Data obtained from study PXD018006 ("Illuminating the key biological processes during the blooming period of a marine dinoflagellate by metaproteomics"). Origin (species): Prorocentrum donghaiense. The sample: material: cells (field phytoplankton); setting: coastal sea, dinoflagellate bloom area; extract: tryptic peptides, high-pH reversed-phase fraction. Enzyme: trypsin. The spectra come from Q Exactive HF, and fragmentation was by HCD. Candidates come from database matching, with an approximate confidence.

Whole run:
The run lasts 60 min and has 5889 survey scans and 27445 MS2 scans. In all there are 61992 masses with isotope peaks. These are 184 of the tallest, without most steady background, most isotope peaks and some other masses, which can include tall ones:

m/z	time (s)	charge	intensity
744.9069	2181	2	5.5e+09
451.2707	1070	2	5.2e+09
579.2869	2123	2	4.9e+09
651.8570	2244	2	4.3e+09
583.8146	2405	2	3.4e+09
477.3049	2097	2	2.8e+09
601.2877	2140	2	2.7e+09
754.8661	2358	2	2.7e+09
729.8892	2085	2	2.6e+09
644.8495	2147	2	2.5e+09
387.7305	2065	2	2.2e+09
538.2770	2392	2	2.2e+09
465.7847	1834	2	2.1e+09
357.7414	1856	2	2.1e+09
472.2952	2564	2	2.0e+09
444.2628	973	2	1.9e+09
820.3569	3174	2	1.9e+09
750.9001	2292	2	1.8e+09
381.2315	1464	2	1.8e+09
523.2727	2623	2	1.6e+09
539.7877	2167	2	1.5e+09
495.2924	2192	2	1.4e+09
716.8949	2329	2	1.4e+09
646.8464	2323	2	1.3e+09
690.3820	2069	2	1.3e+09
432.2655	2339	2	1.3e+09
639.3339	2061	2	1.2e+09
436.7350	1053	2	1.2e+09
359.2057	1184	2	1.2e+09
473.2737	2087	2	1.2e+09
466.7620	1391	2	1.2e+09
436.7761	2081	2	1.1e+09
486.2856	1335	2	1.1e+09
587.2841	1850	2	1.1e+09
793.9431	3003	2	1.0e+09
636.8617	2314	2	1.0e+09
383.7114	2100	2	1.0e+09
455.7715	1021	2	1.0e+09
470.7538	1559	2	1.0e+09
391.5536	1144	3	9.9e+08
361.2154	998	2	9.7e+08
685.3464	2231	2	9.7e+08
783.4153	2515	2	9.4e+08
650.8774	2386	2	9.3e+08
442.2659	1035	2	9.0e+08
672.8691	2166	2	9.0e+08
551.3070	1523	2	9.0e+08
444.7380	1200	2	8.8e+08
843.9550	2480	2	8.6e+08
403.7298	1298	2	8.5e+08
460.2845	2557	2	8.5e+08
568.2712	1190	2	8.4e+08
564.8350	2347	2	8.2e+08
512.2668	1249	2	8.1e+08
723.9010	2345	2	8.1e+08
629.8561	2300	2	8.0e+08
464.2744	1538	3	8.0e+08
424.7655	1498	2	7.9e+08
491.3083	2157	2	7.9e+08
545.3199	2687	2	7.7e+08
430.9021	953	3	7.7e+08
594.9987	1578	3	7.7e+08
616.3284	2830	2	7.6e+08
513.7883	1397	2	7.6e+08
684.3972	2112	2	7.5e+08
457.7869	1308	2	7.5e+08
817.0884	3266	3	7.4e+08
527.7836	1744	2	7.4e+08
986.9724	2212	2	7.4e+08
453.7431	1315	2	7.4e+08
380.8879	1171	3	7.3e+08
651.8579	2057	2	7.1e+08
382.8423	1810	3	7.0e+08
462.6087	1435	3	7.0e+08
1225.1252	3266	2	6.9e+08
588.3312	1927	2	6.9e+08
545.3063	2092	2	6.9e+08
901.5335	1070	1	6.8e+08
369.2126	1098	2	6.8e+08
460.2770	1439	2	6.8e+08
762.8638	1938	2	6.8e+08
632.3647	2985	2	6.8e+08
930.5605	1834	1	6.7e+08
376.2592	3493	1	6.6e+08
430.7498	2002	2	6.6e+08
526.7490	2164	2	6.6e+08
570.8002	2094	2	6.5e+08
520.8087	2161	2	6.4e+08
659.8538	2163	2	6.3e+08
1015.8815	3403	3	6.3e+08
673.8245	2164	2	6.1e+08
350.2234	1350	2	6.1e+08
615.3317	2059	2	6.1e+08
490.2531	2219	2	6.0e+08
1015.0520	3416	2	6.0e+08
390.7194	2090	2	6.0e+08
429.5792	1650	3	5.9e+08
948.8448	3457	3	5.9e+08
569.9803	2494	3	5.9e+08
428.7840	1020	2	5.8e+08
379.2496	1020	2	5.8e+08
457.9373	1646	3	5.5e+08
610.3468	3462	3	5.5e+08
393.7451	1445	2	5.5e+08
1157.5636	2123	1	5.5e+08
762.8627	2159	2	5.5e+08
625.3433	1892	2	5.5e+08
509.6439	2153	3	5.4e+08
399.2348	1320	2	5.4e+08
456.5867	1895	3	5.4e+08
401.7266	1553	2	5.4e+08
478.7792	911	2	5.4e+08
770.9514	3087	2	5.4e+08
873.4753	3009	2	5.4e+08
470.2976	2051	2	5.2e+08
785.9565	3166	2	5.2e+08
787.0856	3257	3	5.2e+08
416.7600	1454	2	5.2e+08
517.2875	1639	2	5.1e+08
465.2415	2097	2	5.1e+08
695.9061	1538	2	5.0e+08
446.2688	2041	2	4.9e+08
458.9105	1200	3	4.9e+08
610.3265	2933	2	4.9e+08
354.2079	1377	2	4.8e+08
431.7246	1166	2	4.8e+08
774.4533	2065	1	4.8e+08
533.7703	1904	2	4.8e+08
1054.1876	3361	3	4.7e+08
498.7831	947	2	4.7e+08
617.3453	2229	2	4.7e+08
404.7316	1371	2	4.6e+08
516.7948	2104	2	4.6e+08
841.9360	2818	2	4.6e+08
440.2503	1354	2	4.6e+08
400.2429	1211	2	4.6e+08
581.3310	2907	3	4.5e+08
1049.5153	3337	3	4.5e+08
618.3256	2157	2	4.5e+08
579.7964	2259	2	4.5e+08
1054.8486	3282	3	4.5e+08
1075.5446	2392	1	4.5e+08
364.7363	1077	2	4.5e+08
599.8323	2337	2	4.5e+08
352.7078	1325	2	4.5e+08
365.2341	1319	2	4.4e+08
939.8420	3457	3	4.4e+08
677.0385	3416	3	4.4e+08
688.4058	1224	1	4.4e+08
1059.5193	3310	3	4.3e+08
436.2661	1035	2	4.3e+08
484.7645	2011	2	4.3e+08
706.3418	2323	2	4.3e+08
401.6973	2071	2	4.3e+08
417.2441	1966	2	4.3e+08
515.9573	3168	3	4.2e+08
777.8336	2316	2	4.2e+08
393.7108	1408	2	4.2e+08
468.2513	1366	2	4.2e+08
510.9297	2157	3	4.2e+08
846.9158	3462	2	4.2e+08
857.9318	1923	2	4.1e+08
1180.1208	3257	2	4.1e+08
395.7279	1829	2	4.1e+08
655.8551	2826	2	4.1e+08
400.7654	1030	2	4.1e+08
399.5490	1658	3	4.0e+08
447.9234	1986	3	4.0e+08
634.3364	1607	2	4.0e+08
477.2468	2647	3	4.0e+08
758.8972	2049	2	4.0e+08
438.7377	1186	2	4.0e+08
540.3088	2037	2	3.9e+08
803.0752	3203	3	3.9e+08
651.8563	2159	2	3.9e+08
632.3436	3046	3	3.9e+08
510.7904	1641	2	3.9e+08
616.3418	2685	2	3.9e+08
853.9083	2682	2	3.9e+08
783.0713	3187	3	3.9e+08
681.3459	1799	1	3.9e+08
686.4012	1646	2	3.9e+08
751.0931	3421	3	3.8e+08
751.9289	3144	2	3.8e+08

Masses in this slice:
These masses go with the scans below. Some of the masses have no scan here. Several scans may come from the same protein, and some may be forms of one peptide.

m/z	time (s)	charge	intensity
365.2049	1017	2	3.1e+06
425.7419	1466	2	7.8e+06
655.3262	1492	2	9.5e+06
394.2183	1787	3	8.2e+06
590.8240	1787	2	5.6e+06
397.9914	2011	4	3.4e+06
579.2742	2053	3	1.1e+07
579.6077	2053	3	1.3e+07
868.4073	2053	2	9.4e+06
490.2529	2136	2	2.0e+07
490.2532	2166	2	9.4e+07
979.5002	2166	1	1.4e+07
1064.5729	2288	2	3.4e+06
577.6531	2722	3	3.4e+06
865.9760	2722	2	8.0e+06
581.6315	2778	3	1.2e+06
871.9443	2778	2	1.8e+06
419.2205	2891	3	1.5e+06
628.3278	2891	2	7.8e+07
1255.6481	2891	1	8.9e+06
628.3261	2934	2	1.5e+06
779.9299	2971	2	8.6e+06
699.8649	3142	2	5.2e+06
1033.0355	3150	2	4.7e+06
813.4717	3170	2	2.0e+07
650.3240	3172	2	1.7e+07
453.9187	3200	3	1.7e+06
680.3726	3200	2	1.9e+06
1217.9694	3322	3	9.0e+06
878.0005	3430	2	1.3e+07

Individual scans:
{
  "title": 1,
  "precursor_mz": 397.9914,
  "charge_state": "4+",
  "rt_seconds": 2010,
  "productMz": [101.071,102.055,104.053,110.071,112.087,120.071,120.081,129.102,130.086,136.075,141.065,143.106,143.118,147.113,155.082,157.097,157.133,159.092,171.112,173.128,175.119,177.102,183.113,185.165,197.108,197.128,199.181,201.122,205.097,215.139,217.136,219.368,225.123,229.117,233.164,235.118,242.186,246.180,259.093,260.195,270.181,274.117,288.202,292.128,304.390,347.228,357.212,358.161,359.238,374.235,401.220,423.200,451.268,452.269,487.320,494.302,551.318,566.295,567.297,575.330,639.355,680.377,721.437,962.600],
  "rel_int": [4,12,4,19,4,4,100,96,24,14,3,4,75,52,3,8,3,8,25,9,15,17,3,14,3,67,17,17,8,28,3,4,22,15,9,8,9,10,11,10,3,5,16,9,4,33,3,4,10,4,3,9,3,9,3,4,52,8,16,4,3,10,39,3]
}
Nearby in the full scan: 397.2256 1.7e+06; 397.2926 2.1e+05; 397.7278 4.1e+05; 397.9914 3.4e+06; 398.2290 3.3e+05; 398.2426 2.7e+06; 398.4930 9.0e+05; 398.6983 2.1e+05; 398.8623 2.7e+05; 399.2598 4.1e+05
Identified fragments:
ion	m/z
imm(Q)	101.071
imm(E)	102.055
imm(H)	110.071
a2	129.102
y1-NH3	130.086
y1	147.113
b2	157.097
a3	242.186
y2	246.180
b3	270.181
y3-NH3	357.212
VEE internal	358.161
y3	374.235
y4	487.320
PHLQV internal	575.330
y6	721.437
y8	962.600
Rank 1: VGLVEELKPHLQVK 0.70; or VGLVEELKPHIQVK 0.30
Leucine and isoleucine cannot be told apart here.

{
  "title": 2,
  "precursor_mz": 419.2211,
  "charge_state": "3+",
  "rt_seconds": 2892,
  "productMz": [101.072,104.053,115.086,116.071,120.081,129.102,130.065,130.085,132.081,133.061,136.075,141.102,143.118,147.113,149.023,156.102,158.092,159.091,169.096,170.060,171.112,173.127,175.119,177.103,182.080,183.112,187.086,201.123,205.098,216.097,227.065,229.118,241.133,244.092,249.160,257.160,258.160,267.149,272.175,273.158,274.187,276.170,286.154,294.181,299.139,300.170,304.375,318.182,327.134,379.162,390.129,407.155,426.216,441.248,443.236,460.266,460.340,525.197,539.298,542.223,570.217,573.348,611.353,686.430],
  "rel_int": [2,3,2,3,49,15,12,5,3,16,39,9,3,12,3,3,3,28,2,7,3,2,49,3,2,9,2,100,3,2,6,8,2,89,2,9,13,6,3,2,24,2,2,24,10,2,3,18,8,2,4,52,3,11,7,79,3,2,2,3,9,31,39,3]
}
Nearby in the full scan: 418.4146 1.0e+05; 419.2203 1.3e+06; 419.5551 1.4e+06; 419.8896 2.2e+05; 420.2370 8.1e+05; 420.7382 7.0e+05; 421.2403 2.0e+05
Identified fragments:
ion	m/z
imm(Q)	101.072
imm(Y)	136.075
y1-NH3	158.092
imm(W)	159.091
y1	175.119
a2	216.097
b2-NH3	227.065
b2	244.092
y2-NH3	257.160
WV-CO internal	258.160
IW-CO internal	272.175
y2	274.187
WV internal	286.154
YY-CO internal	299.139
IW internal	300.170
YY internal	327.134
a3	379.162
b3-NH3	390.129
b3	407.155
y3-NH3	443.236
y3	460.266
a4	542.223
b4	570.217
y4	573.348
y5	686.430
Rank 1: DQYYIIWVR 0.99

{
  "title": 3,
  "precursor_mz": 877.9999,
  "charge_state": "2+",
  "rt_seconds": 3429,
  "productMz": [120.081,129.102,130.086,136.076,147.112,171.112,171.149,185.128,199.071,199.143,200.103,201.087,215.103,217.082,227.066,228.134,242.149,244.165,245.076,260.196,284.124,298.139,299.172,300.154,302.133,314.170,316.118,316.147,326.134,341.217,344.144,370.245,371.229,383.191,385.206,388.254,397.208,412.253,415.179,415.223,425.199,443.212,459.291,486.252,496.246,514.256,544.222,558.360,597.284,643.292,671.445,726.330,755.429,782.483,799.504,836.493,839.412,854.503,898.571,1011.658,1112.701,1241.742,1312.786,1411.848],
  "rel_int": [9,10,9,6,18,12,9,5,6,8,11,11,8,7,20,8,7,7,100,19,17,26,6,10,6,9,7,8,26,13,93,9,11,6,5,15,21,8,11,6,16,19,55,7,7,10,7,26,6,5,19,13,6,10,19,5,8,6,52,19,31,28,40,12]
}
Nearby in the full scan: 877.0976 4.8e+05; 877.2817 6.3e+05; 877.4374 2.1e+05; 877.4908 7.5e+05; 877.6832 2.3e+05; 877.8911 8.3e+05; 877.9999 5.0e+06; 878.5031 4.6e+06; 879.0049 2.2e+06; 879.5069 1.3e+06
Identified fragments:
ion	m/z
y1-H2O	129.102
y1-NH3	130.086
y1	147.112
VA internal	171.112
VV-CO internal	171.149
IA internal	185.128
VV internal	199.143
AQ internal	200.103
AE internal	201.087
DV internal	215.103
a2	217.082
b2-H2O	227.066
VQ internal	228.134
QL internal	242.149
b2	245.076
y2	260.196
AET-H2O internal	284.124
VAQ internal	299.172
AET internal	302.133
IAE internal	314.170
a3	316.147
b3-H2O	326.134
VQL internal	341.217
b3	344.144
y3-H2O	370.245
y3-NH3	371.229
y3	388.254
QLVA internal	412.253
y4	459.291
y5	558.360
y6	671.445
y7-NH3	782.483
y7	799.504
b8-H2O	839.412
y8	898.571
y13	1411.848
Rank 1: EDVIAETVVQLVAQLK 0.75

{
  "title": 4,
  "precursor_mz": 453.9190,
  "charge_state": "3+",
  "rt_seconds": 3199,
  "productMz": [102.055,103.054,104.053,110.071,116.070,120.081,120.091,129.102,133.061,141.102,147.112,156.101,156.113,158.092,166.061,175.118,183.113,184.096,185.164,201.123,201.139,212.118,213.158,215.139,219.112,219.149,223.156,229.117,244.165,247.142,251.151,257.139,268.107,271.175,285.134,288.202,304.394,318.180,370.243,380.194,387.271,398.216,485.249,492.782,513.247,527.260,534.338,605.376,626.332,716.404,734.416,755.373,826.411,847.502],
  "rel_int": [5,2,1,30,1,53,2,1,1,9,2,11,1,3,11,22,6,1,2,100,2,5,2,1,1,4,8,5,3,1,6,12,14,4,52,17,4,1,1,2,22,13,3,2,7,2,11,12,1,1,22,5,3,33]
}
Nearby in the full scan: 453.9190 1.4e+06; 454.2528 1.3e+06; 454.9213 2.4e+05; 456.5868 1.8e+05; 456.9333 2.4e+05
Identified fragments:
ion	m/z
imm(E)	102.055
imm(H)	110.071
imm(F)	120.081
y1-NH3	158.092
y1	175.118
VL-CO internal	185.164
a2	201.123
VL internal	213.158
AF internal	219.112
FV-CO internal	219.149
HI-CO internal	223.156
b2	229.117
FV internal	247.142
HI internal	251.151
FH-CO internal	257.139
y2-NH3	271.175
FH internal	285.134
y2	288.202
AFV internal	318.180
y3-NH3	370.243
HIE internal	380.194
y3	387.271
IFH internal	398.216
a4	485.249
y8^2	492.782
b4	513.247
FHIE internal	527.260
y4	534.338
y5	605.376
b5	626.332
y6-H2O	716.404
y6	734.416
b6	755.373
b7	826.411
y7	847.502
Rank 1: DIFHIEAFVLR 0.99

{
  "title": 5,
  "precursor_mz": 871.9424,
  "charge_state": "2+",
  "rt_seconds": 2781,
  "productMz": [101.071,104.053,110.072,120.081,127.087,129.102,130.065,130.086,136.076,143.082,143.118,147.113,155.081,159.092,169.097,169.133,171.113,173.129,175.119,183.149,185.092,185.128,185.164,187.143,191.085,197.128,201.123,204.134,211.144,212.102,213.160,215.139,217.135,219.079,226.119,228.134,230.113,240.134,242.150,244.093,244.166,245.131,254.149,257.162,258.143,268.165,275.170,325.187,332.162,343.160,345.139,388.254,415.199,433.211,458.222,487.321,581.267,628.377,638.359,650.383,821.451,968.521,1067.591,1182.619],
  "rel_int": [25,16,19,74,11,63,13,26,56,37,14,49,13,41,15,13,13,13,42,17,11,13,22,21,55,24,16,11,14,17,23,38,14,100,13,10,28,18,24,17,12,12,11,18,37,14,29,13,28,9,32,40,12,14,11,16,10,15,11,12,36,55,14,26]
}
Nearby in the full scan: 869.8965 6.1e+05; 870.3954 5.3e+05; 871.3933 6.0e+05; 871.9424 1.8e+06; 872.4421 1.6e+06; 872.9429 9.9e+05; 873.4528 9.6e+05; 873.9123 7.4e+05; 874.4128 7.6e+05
Identified fragments:
ion	m/z
imm(Q)	101.071
imm(M)	104.053
imm(F)	120.081
y1-H2O	129.102
y1-NH3	130.086
imm(Y)	136.076
y1	147.113
VI-CO internal	185.164
LT-CO internal	187.143
a2	191.085
LT-H2O internal	197.128
TQ-H2O internal	212.102
VI internal	213.160
LT internal	215.139
ML-CO internal	217.135
b2	219.079
TQ internal	230.113
IQ internal	242.150
QD internal	244.093
ML internal	245.131
y2-H2O	257.162
y2-NH3	258.143
y2	275.170
b3	332.162
QDV internal	343.160
TQD internal	345.139
y3	388.254
b4-H2O	415.199
b4	433.211
LTQD internal	458.222
y4	487.321
y5	650.383
y7	821.451
y8	968.521
y9	1067.591
y10	1182.619
Rank 1: SMLTQDVFGNYVIQK 0.99

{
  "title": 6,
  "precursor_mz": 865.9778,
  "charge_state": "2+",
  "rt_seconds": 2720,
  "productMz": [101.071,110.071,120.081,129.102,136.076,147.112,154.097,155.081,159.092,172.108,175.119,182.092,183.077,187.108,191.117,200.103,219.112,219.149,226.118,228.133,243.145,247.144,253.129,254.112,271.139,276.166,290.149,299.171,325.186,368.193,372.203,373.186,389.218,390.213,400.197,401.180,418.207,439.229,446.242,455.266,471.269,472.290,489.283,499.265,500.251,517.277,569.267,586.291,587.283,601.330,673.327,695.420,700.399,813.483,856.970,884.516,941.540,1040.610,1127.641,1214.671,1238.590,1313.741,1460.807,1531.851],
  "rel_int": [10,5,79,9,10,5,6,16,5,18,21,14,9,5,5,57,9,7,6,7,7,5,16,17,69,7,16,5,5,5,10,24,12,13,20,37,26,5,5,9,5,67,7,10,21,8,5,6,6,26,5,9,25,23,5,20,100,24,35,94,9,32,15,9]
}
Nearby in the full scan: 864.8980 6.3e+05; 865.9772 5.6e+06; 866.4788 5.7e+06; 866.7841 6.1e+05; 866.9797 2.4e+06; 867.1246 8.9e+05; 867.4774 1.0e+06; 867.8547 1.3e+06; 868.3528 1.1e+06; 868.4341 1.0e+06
Identified fragments:
ion	m/z
a1	101.071
imm(F)	120.081
a2	172.108
y1	175.119
b2-H2O	182.092
b2-NH3	183.077
VS internal	187.108
AF-CO internal	191.117
b2	200.103
AF internal	219.112
FV-CO internal	219.149
VGA internal	228.133
a3	243.145
FV internal	247.144
b3-H2O	253.129
b3-NH3	254.112
b3	271.139
y2	276.166
AAF internal	290.149
AAFV internal	389.218
a4	390.213
b4-H2O	400.197
b4-NH3	401.180
b4	418.207
y4-NH3	455.266
y9^2	471.269
y4	472.290
a5	489.283
b5-H2O	499.265
b5-NH3	500.251
b5	517.277
b6-NH3	587.283
y5	601.330
b7-H2O	673.327
y6	700.399
y7	813.483
parent-H2O^2	856.970
y8	884.516
y9	941.540
y10	1040.610
y11	1127.641
y12	1214.671
y13	1313.741
y14	1460.807
y15	1531.851
Rank 1: QAAFVSSVGALVEPVTR 0.99

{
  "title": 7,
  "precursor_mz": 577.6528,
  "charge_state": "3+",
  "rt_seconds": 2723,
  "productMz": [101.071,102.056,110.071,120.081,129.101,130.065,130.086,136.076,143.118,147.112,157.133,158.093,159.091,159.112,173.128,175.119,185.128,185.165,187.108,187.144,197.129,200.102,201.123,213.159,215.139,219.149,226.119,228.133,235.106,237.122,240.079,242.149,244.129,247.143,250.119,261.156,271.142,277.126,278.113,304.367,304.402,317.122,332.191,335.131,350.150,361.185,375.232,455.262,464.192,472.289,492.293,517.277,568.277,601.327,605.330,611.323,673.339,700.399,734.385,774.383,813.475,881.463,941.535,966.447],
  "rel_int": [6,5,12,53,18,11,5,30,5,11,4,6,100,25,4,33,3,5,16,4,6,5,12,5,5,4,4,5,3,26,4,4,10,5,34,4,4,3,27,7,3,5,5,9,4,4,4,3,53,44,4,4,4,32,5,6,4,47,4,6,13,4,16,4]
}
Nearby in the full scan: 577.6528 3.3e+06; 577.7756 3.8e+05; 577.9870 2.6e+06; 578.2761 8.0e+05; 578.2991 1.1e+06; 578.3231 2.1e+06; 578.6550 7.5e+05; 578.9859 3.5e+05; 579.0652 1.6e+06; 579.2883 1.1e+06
Same neutral mass as scan 6, in a different charge state and at about the same time. Recurring here: scan 6's b3, b5, y1, y4, y5, y6, y7 and y9.
Identified fragments:
ion	m/z
a1	101.071
imm(E)	102.056
imm(F)	120.081
y1-NH3	158.093
y1	175.119
b2	200.102
SVG-H2O internal	226.119
y4-NH3^2	228.133
GAL internal	242.149
SVG internal	244.129
b3	271.142
y3	375.232
y4-NH3	455.262
y4	472.289
b5	517.277
y5	601.327
b7-H2O	673.339
y6	700.399
y7	813.475
y9	941.535
Rank 1: QAAFVSSVGALVEPVTR 0.99

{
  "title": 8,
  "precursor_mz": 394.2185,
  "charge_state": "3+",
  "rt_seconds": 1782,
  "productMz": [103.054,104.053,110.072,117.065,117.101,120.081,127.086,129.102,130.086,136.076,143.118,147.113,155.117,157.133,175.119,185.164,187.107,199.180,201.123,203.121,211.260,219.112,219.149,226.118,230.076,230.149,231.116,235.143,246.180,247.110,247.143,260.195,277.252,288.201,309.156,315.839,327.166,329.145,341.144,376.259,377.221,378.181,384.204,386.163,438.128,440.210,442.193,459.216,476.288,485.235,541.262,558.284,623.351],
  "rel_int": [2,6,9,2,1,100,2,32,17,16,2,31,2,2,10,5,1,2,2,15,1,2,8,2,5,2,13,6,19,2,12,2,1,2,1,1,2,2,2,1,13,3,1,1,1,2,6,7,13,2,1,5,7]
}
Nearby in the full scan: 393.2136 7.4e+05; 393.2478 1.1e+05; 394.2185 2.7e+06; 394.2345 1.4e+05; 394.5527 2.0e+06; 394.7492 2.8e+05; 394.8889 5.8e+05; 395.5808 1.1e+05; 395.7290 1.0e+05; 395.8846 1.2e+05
Identified fragments:
ion	m/z
imm(M)	104.053
imm(F)	120.081
y1-H2O	129.102
y1-NH3	130.086
y1	147.113
VM-CO internal	203.121
VF-CO internal	219.149
DN internal	230.076
b2	230.149
VM internal	231.116
y2	246.180
VF internal	247.143
b3-H2O	327.166
DNV internal	329.145
y3	377.221
FVM internal	378.181
b4-NH3	442.193
b4	459.216
y4	476.288
b5-NH3	541.262
b5	558.284
y5	623.351
Rank 1: TKDNVFVMVK 0.99

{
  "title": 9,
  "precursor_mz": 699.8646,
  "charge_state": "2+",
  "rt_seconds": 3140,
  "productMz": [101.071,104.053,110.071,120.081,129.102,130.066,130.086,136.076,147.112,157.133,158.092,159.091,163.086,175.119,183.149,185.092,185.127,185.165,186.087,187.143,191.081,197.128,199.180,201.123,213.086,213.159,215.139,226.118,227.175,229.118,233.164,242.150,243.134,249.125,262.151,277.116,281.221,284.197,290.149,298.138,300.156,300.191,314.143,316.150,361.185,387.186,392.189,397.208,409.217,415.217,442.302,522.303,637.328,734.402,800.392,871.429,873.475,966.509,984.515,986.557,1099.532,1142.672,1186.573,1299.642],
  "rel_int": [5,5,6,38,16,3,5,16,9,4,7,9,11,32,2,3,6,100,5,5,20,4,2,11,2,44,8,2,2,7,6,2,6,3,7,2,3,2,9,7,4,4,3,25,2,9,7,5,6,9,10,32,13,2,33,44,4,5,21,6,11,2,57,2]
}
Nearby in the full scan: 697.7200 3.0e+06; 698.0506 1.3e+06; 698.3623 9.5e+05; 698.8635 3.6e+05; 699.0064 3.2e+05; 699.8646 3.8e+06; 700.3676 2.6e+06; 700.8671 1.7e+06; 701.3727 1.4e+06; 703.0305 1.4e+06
Identified fragments:
ion	m/z
imm(F)	120.081
imm(Y)	136.076
LA-CO internal	157.133
y1-NH3	158.092
y1	175.119
LA internal	185.127
a2	185.165
LS internal	201.123
b2	213.159
DL internal	229.118
y2	262.151
LSD-H2O internal	298.138
DLA internal	300.156
b3	300.191
LSD internal	316.150
SDLA internal	387.186
y3-NH3	392.189
b4-H2O	397.208
y3	409.217
b4	415.217
y4	522.303
y5	637.328
y6	800.392
y7	871.429
y8-H2O	966.509
y8	984.515
y9	1099.532
y10	1186.573
Rank 1: VLSDLAYDLFSR 0.99

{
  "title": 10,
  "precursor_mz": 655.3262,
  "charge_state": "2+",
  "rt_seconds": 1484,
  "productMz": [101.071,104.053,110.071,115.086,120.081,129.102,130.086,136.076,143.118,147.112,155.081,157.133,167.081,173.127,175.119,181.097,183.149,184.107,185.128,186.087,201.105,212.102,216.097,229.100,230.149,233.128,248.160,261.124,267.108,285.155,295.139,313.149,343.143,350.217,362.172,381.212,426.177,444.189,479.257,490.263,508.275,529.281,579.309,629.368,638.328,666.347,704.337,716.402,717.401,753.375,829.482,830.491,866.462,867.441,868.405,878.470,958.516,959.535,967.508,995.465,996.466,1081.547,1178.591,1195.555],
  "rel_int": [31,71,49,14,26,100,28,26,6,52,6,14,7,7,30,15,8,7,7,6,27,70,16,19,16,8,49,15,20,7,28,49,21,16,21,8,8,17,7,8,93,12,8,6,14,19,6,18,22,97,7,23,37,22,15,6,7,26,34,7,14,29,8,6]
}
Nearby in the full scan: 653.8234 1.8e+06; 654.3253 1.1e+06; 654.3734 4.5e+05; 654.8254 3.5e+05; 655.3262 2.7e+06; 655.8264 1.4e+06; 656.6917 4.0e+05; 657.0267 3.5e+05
Identified fragments:
ion	m/z
imm(M)	104.053
y1-H2O	129.102
y1-NH3	130.086
imm(Y)	136.076
y1	147.112
PN-CO internal	184.107
a2	201.105
PN internal	212.102
NT internal	216.097
b2	229.100
y2-H2O	230.149
PY-CO internal	233.128
y2	248.160
PY internal	261.124
PNT-H2O internal	295.139
PNT internal	313.149
b3	343.143
PYT internal	362.172
b4-H2O	426.177
b4	444.189
y4-H2O	490.263
y4	508.275
y5	579.309
y6	666.347
y7	753.375
y8	866.462
y9	967.508
y10	1081.547
Rank 1: MPNTISSAPYTK 0.99

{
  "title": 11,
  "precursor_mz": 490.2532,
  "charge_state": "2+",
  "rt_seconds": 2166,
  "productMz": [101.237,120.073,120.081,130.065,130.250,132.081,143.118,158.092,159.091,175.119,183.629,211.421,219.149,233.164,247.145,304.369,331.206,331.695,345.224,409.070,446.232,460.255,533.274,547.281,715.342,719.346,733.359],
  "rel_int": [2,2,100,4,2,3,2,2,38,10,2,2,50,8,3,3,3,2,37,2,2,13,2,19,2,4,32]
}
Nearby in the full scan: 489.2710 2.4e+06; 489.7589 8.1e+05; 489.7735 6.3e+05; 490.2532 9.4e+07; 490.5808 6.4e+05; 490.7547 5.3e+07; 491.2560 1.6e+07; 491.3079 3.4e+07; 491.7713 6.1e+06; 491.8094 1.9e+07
Identified fragments:
ion	m/z
imm(F)	120.081
y1-NH3	158.092
imm(W)	159.091
y1	175.119
a2	219.149
b2	247.145
y3	345.224
y4	460.255
y5	547.281
y6-H2O	715.342
y6	733.359
Rank 1: FVWSN(+0.98)GIR 0.99

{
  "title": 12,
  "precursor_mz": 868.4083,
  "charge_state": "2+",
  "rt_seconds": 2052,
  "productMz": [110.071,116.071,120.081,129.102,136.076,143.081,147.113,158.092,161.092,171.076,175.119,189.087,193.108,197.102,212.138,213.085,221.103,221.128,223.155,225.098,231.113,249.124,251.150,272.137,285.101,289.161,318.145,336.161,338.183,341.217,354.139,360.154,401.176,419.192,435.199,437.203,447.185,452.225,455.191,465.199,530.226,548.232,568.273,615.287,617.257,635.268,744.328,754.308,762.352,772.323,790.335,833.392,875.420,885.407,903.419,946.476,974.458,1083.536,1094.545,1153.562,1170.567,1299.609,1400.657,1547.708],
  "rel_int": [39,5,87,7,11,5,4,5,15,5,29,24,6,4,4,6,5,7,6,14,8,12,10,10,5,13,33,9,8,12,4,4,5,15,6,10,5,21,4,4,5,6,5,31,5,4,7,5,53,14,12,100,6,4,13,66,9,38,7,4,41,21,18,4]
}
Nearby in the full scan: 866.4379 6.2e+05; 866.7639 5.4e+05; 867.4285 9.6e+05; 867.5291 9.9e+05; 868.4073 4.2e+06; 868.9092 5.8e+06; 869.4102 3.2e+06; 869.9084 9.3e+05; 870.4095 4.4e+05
Identified fragments:
ion	m/z
imm(H)	110.071
imm(F)	120.081
imm(Y)	136.076
y1-NH3	158.092
a2	161.092
b2-H2O	171.076
y1	175.119
b2	189.087
SH-CO internal	197.102
FT-CO internal	221.128
HL-CO internal	223.155
SH internal	225.098
FT-H2O internal	231.113
FT internal	249.124
HL internal	251.150
y2-NH3	272.137
y2	289.161
b3-H2O	318.145
SHL internal	338.183
ESH internal	354.139
b4-H2O	419.192
y3-NH3	435.199
b4	437.203
y3	452.225
TESH internal	455.191
SFTE internal	465.199
b5-H2O	548.232
y4	615.287
b6-H2O	635.268
y5	762.352
b7-H2O	772.323
b7	790.335
y6	833.392
a8	875.420
b8-H2O	885.407
b8	903.419
y7	946.476
b9	974.458
y8	1083.536
y9	1170.567
y10	1299.609
y11	1400.657
Rank 1: TSFTESHLAFYYNR 0.99

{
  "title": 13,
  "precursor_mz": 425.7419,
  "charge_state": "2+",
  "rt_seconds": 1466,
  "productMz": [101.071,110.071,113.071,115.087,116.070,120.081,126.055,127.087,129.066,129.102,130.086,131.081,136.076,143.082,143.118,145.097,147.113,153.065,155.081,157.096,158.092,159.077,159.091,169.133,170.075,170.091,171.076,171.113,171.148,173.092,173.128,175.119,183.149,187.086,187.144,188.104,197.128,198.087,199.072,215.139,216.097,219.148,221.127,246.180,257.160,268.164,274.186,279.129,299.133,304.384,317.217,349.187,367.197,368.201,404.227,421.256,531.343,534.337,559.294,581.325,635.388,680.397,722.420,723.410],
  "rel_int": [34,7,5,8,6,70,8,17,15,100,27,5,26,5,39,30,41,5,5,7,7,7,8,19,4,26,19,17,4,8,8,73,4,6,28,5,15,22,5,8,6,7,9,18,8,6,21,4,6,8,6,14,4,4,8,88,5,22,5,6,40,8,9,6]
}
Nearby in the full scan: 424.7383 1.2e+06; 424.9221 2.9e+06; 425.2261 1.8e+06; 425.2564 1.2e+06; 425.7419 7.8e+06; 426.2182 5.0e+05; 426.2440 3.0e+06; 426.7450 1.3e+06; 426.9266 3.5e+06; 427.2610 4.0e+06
Identified fragments:
ion	m/z
a1	101.071
imm(F)	120.081
y1-NH3	158.092
y1	175.119
a2	188.104
b2-H2O	198.087
b2-NH3	199.072
b2	216.097
y2-NH3	257.160
y2	274.186
b3-H2O	299.133
y3-NH3	404.227
y3	421.256
y4	534.337
b5-H2O	559.294
y5	635.388
y6	722.420
Rank 1: QSTLFVR 0.99

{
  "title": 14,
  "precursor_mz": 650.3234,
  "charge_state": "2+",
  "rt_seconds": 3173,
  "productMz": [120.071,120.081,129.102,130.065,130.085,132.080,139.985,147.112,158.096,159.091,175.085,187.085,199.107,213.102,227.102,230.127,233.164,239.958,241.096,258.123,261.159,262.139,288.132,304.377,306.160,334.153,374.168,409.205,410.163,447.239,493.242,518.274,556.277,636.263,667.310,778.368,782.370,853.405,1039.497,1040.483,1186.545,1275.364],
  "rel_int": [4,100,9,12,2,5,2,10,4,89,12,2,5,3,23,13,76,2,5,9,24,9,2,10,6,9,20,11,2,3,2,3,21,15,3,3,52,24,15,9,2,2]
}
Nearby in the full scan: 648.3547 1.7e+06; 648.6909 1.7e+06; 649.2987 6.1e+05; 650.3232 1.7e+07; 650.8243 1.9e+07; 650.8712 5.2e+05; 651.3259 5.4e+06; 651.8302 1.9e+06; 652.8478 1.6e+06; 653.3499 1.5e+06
Identified fragments:
ion	m/z
imm(F)	120.081
y1-H2O	129.102
y1-NH3	130.085
y1	147.112
imm(W)	159.091
PE-CO internal	199.107
PE internal	227.102
WA-CO internal	230.127
a2	233.164
WA internal	258.123
b2	261.159
y2	262.139
y5-H2O^2	334.153
PEF internal	374.168
y3	409.205
b3	447.239
b4	518.274
y4	556.277
PEFFD internal	636.263
y5-H2O	667.310
y6	782.370
y7	853.405
y8	1039.497
y9	1186.545
Rank 1: IFWAPEFFDK 0.99

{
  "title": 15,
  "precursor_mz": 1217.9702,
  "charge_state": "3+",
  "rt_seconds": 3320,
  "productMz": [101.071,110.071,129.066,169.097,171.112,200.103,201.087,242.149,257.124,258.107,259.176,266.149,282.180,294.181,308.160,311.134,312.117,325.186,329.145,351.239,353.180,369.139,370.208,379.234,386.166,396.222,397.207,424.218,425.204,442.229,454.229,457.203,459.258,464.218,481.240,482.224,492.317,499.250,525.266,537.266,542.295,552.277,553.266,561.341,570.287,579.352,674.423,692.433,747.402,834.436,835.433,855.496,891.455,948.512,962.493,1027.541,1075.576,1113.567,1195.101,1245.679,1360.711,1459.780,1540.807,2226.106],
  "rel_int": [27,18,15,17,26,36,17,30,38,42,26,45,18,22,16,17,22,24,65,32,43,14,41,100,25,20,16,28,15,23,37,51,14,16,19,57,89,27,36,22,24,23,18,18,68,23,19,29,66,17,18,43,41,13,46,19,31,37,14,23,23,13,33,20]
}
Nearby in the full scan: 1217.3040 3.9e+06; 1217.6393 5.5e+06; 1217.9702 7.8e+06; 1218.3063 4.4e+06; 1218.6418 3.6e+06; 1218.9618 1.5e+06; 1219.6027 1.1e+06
Identified fragments:
ion	m/z
imm(Q)	101.071
imm(H)	110.071
b2	171.112
b3	242.149
GAQ internal	257.124
APP internal	266.149
PAI internal	282.180
y2	294.181
AQE-H2O internal	311.134
PLN internal	325.186
AQE internal	329.145
b4-NH3	353.180
b4	370.208
PPAI internal	379.234
GAQE internal	386.166
PLNE internal	454.229
b5-H2O	481.240
b5-NH3	482.224
PPAII internal	492.317
b5	499.250
y4	537.266
a6	542.295
b6-H2O	552.277
b6-NH3	553.266
b6	570.287
PPAIIS internal	579.352
y6	747.402
b9	835.433
b10	948.512
y22^2	1113.567
y23^2	1195.101
y30^2	1540.807
y22	2226.106
Rank 1: LGAQEAPPAIISLYPGTGFEAHVDAVIAGGPLNEFK isolated at M+2 0.90

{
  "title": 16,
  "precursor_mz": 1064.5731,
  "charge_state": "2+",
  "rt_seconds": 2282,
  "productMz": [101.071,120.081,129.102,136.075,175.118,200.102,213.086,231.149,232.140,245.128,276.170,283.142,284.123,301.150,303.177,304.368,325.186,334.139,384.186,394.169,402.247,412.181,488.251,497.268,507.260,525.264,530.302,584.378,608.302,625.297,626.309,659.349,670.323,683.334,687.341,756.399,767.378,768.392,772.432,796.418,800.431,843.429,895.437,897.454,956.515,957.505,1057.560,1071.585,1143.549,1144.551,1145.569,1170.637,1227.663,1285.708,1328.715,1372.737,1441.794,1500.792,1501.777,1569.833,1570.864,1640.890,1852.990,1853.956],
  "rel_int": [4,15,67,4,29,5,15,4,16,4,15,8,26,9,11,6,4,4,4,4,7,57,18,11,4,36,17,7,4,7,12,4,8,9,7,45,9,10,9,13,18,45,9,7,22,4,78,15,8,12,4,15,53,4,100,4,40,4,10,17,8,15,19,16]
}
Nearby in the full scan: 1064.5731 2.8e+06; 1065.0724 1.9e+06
Identified fragments: no ion series assigned
Rank 1: no peptide assigned

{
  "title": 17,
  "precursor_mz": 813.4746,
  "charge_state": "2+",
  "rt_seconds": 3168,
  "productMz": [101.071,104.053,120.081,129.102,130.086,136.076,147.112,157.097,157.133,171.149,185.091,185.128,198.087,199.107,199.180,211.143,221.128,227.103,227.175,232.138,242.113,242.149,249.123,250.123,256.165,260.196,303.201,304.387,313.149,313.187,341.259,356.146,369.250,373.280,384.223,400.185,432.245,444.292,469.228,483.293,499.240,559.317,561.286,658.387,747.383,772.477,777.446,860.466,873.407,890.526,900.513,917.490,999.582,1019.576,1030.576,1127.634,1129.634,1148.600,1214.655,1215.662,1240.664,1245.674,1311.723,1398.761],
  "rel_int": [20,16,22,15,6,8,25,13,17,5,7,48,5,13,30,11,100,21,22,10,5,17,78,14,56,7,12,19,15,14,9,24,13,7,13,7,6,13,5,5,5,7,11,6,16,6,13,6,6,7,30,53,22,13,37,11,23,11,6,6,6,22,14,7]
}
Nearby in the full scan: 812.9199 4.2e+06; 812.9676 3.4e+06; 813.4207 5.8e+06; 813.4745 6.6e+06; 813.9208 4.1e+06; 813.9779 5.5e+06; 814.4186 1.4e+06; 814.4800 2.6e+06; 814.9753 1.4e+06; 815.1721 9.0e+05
Identified fragments:
ion	m/z
imm(Q)	101.071
y1-H2O	129.102
y1-NH3	130.086
y1	147.112
a2	157.133
b2	185.128
b3	256.165
y3	303.201
ALQ internal	313.187
b4	369.250
AALQ internal	384.223
y4	432.245
y5	561.286
y7	747.383
y8	860.466
y9	917.490
y10	1030.576
y11	1129.634
y12-NH3	1240.664
Rank 1: LAALQVLGLSVEEGVK 0.99

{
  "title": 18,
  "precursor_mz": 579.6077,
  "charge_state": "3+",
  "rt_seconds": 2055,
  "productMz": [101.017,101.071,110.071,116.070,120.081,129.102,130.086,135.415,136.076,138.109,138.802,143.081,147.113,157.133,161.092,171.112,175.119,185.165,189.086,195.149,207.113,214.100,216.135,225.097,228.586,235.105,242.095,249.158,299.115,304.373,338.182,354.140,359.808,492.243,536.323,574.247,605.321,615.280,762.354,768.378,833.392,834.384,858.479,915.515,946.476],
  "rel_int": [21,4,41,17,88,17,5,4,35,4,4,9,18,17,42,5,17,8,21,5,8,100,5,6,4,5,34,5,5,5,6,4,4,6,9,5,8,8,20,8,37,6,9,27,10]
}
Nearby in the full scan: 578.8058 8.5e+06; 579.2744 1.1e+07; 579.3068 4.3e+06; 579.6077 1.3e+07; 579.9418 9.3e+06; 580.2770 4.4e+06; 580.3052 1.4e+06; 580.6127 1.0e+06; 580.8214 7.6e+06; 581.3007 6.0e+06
Identified fragments:
ion	m/z
imm(H)	110.071
imm(F)	120.081
imm(Y)	136.076
a2	161.092
y1	175.119
b2	189.086
SF-CO internal	207.113
SH internal	225.097
SF internal	235.105
SHL internal	338.182
ESH internal	354.140
y5	762.354
y6	833.392
y7	946.476
Rank 1: TSFTESHLAFYYNR isolated at M+1 0.90

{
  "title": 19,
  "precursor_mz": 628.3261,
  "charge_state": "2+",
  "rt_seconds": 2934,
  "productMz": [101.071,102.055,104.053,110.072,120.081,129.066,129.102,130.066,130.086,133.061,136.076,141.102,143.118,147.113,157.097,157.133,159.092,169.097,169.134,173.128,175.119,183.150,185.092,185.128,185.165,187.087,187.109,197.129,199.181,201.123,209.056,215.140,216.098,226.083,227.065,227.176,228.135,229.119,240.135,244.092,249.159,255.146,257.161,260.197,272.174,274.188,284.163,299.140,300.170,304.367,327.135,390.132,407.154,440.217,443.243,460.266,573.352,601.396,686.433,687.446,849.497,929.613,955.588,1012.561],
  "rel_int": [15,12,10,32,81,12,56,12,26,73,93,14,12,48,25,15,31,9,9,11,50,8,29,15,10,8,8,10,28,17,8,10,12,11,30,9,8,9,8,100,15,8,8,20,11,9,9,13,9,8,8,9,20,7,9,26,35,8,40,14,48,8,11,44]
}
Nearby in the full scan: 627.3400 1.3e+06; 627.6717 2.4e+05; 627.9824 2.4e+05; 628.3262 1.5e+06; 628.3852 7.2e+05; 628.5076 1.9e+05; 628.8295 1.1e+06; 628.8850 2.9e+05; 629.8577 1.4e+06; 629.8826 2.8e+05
Same neutral mass as scan 2, in a different charge state. Recurring here: scan 2's b2, b3, y1, y2, y3, y4 and y5.
Identified fragments:
ion	m/z
imm(Q)	101.071
imm(Y)	136.076
imm(W)	159.092
y1	175.119
II-CO internal	199.181
a2	216.098
b2-H2O	226.083
b2-NH3	227.065
II internal	227.176
b2	244.092
y2-NH3	257.161
IW-CO internal	272.174
y2	274.188
YY-CO internal	299.140
IW internal	300.170
YY internal	327.135
b3-NH3	390.132
b3	407.154
YYI internal	440.217
y3-NH3	443.243
y3	460.266
y4	573.352
y5	686.433
y6	849.497
y7	1012.561
Rank 1: DQYYIIWVR 0.99

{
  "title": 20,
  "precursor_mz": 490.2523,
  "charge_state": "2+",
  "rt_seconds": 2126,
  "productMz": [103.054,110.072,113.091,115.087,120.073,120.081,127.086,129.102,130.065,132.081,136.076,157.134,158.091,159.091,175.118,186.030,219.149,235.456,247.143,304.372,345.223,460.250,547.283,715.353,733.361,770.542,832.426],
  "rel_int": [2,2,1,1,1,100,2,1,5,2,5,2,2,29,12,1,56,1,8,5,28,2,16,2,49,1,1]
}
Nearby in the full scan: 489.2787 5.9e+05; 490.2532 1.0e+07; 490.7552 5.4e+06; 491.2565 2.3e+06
Same precursor as scan 11. The peaks in common include that scan's b2, y1, y3, y4, y5 and y6.
Identified fragments:
ion	m/z
imm(F)	120.081
y1-NH3	158.091
imm(W)	159.091
y1	175.118
a2	219.149
b2	247.143
y3	345.223
y4	460.250
y5	547.283
y6-H2O	715.353
y6	733.361
y7	832.426
Rank 1: FVWSN(+0.98)GIR 0.99

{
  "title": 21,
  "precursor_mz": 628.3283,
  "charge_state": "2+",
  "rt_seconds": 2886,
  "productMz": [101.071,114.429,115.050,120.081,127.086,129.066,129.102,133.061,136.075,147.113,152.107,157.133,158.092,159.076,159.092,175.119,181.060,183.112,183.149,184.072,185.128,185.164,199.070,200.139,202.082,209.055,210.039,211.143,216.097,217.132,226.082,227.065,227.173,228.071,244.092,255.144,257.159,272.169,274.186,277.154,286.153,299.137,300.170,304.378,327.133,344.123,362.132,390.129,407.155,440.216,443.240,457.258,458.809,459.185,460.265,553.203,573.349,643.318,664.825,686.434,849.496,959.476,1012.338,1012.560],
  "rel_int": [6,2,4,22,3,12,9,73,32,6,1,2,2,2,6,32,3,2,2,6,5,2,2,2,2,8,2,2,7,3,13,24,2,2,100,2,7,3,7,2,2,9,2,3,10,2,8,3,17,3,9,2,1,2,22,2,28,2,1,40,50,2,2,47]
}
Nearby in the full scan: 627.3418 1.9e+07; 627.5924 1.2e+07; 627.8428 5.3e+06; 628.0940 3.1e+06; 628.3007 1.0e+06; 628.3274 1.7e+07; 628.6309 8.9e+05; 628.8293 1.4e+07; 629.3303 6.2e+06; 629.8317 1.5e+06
The same neutral mass as scan 2, at another charge and at about the same time. Shared peaks include that scan's b2, b3, y1, y2, y3, y4 and y5.
Identified fragments:
ion	m/z
imm(Q)	101.071
imm(Y)	136.075
y1-NH3	158.092
imm(W)	159.092
y1	175.119
a2	216.097
b2-H2O	226.082
b2-NH3	227.065
II internal	227.173
b2-NH3+i	228.071
b2	244.092
y2-NH3	257.159
y2	274.186
YI internal	277.154
WV internal	286.153
YY-CO internal	299.137
IW internal	300.170
YY internal	327.133
b3-NH3	390.129
b3	407.155
YYI internal	440.216
y3-NH3	443.240
y3	460.265
y4	573.349
y5	686.434
y6	849.496
y7	1012.560
Rank 1: DQYYIIWVR 0.99

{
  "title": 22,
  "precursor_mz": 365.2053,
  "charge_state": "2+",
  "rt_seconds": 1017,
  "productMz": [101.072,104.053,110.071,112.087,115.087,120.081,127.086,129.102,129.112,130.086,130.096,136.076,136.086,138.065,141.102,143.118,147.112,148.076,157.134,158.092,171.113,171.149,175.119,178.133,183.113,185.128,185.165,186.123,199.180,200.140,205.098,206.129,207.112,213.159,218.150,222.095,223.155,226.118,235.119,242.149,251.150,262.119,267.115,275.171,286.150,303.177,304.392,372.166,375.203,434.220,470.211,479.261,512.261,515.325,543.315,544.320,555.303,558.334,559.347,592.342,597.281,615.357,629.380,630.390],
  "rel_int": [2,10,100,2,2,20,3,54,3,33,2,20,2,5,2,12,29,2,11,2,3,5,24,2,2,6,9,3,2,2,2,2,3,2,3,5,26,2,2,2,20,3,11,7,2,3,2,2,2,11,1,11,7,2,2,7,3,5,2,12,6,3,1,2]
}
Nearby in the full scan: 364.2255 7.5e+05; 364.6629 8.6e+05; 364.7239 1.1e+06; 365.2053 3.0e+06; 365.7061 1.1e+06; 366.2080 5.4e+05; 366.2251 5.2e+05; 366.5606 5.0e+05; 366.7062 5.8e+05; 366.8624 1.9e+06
Identified fragments:
ion	m/z
imm(H)	110.071
imm(F)	120.081
y1-H2O	129.102
y1-NH3	130.086
LG-CO internal	143.118
y1	147.112
LG internal	171.113
y2-H2O	200.140
GF internal	205.098
y2	218.150
a2	223.155
b2	251.150
GFG internal	262.119
y3	275.171
LGFG internal	375.203
y5	479.261
b5	512.261
y6	592.342
Rank 1: HLGFGAK 0.95

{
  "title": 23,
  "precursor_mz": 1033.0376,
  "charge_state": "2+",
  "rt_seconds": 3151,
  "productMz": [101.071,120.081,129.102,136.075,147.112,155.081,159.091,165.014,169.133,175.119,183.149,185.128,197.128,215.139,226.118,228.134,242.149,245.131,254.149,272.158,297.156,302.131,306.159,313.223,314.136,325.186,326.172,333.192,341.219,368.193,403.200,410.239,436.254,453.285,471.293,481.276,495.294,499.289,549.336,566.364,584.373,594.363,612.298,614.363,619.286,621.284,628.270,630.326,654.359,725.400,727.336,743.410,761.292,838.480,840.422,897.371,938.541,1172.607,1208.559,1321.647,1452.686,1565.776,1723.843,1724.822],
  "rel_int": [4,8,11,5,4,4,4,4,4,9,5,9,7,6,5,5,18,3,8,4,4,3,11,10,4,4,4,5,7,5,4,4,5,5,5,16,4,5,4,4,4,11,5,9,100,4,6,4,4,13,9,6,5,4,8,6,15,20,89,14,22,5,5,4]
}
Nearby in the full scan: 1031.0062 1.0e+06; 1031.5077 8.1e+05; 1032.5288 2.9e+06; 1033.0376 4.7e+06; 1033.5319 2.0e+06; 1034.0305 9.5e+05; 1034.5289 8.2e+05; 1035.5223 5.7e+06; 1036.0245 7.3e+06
Identified fragments:
ion	m/z
imm(Y)	136.075
y1	175.119
b2	185.128
TI-H2O internal	197.128
TI internal	215.139
AGV internal	228.134
b3	242.149
IM internal	245.131
GTI-H2O internal	254.149
GTI internal	272.158
y2	306.159
a4	313.223
PSE internal	314.136
b4	341.219
GTIM internal	403.200
a6	471.293
b6-H2O	481.276
b6	499.289
b7-H2O	594.363
y5	619.286
b8-H2O	725.400
b8	743.410
b9-H2O	838.480
y7	897.371
y10	1208.559
y11	1321.647
y12	1452.686
y13	1565.776
y15	1723.843
Rank 1: LAGVGTIMIPTIYDPSEMR isolated at M+1 0.90

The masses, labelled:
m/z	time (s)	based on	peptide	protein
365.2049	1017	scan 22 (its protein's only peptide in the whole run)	HLGFGAK	Uncharacterized protein (A0ABN9WTQ4) (rests on one peptide)
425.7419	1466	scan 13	QSTLFVR	Acetyl-CoA carboxylase (A0ABN9XVH8)
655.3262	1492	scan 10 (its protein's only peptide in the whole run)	MPNTISSAPYTK	adenine phosphoribosyltransferase (A0ABN9RGG5) (rests on one peptide)
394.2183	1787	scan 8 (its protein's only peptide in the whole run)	TKDNVFVMVK	Band 7 domain-containing protein (A0ABN9T3A1) (rests on one peptide)
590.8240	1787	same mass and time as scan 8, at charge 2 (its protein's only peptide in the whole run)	TKDNVFVMVK	Band 7 domain-containing protein (A0ABN9T3A1) (rests on one peptide)
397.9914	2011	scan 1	VGLVEELKPHLQVK (I or L uncertain)	Acetyl-CoA carboxylase (A0ABN9XVH8)
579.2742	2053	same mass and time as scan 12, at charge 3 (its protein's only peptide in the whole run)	TSFTESHLAFYYNR	Uncharacterized protein (A0ABN9S8H7) (rests on one peptide)
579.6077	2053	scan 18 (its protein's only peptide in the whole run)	TSFTESHLAFYYNR isolated at M+1	Uncharacterized protein (A0ABN9S8H7) (rests on one peptide)
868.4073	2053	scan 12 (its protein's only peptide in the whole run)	TSFTESHLAFYYNR	Uncharacterized protein (A0ABN9S8H7) (rests on one peptide)
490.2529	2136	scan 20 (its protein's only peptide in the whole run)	FVWSN(+0.98)GIR	60S ribosomal protein L31 (A0ABN9RAM5) (rests on one peptide)
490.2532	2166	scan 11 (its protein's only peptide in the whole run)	FVWSN(+0.98)GIR	60S ribosomal protein L31 (A0ABN9RAM5) (rests on one peptide)
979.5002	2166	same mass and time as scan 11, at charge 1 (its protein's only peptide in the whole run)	FVWSN(+0.98)GIR	60S ribosomal protein L31 (A0ABN9RAM5) (rests on one peptide)
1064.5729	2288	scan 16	unknown	-
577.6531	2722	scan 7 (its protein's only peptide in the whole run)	QAAFVSSVGALVEPVTR	Apple domain-containing protein (A0ABN9YAN4) (rests on one peptide)
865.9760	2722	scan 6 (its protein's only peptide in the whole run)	QAAFVSSVGALVEPVTR	Apple domain-containing protein (A0ABN9YAN4) (rests on one peptide)
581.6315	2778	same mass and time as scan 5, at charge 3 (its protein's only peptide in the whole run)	SMLTQDVFGNYVIQK	PUM-HD domain-containing protein (A0ABN9RJS2) (rests on one peptide)
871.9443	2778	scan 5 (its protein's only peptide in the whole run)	SMLTQDVFGNYVIQK	PUM-HD domain-containing protein (A0ABN9RJS2) (rests on one peptide)
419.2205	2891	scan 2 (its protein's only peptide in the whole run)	DQYYIIWVR	Uncharacterized protein (A0ABN9V283) (rests on one peptide)
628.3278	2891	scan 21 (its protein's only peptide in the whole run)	DQYYIIWVR	Uncharacterized protein (A0ABN9V283) (rests on one peptide)
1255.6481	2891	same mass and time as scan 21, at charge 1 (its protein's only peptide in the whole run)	DQYYIIWVR	Uncharacterized protein (A0ABN9V283) (rests on one peptide)
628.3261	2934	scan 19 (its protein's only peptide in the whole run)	DQYYIIWVR	Uncharacterized protein (A0ABN9V283) (rests on one peptide)
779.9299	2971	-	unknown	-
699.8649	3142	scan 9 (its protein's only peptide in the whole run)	VLSDLAYDLFSR	Methyltransferase (A0ABN9X6Y7) (rests on one peptide)
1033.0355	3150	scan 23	LAGVGTIMIPTIYDPSEMR isolated at M+1	Acetyl-CoA carboxylase (A0ABN9XVH8)
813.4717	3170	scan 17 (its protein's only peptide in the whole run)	LAALQVLGLSVEEGVK	Uncharacterized protein (A0ABN9UBM1) (rests on one peptide)
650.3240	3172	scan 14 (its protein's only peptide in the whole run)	IFWAPEFFDK	Protein kinase domain-containing protein (A0ABN9SUM2) (rests on one peptide)
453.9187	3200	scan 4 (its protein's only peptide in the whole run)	DIFHIEAFVLR	Replication factor C subunit 3 (A0ABN9Y8S4) (rests on one peptide)
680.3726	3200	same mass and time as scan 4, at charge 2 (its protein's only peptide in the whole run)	DIFHIEAFVLR	Replication factor C subunit 3 (A0ABN9Y8S4) (rests on one peptide)
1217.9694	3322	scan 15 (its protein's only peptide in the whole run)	LGAQEAPPAIISLYPGTGFEAHVDAVIAGGPLNEFK isolated at M+2	GS catalytic domain-containing protein (A0ABN9QA86) (rests on one peptide)
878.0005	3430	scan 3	EDVIAETVVQLVAQLK (uncertain)	-

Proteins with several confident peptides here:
- Scans 1, 13 and 23: 3 peptides of Acetyl-CoA carboxylase (PCOR1329_LOCUS80210, A0ABN9XVH8, Prorocentrum cordatum). These scans cover residues 761-779, 1287-1293 and 1589-1602 of its 1628 residues.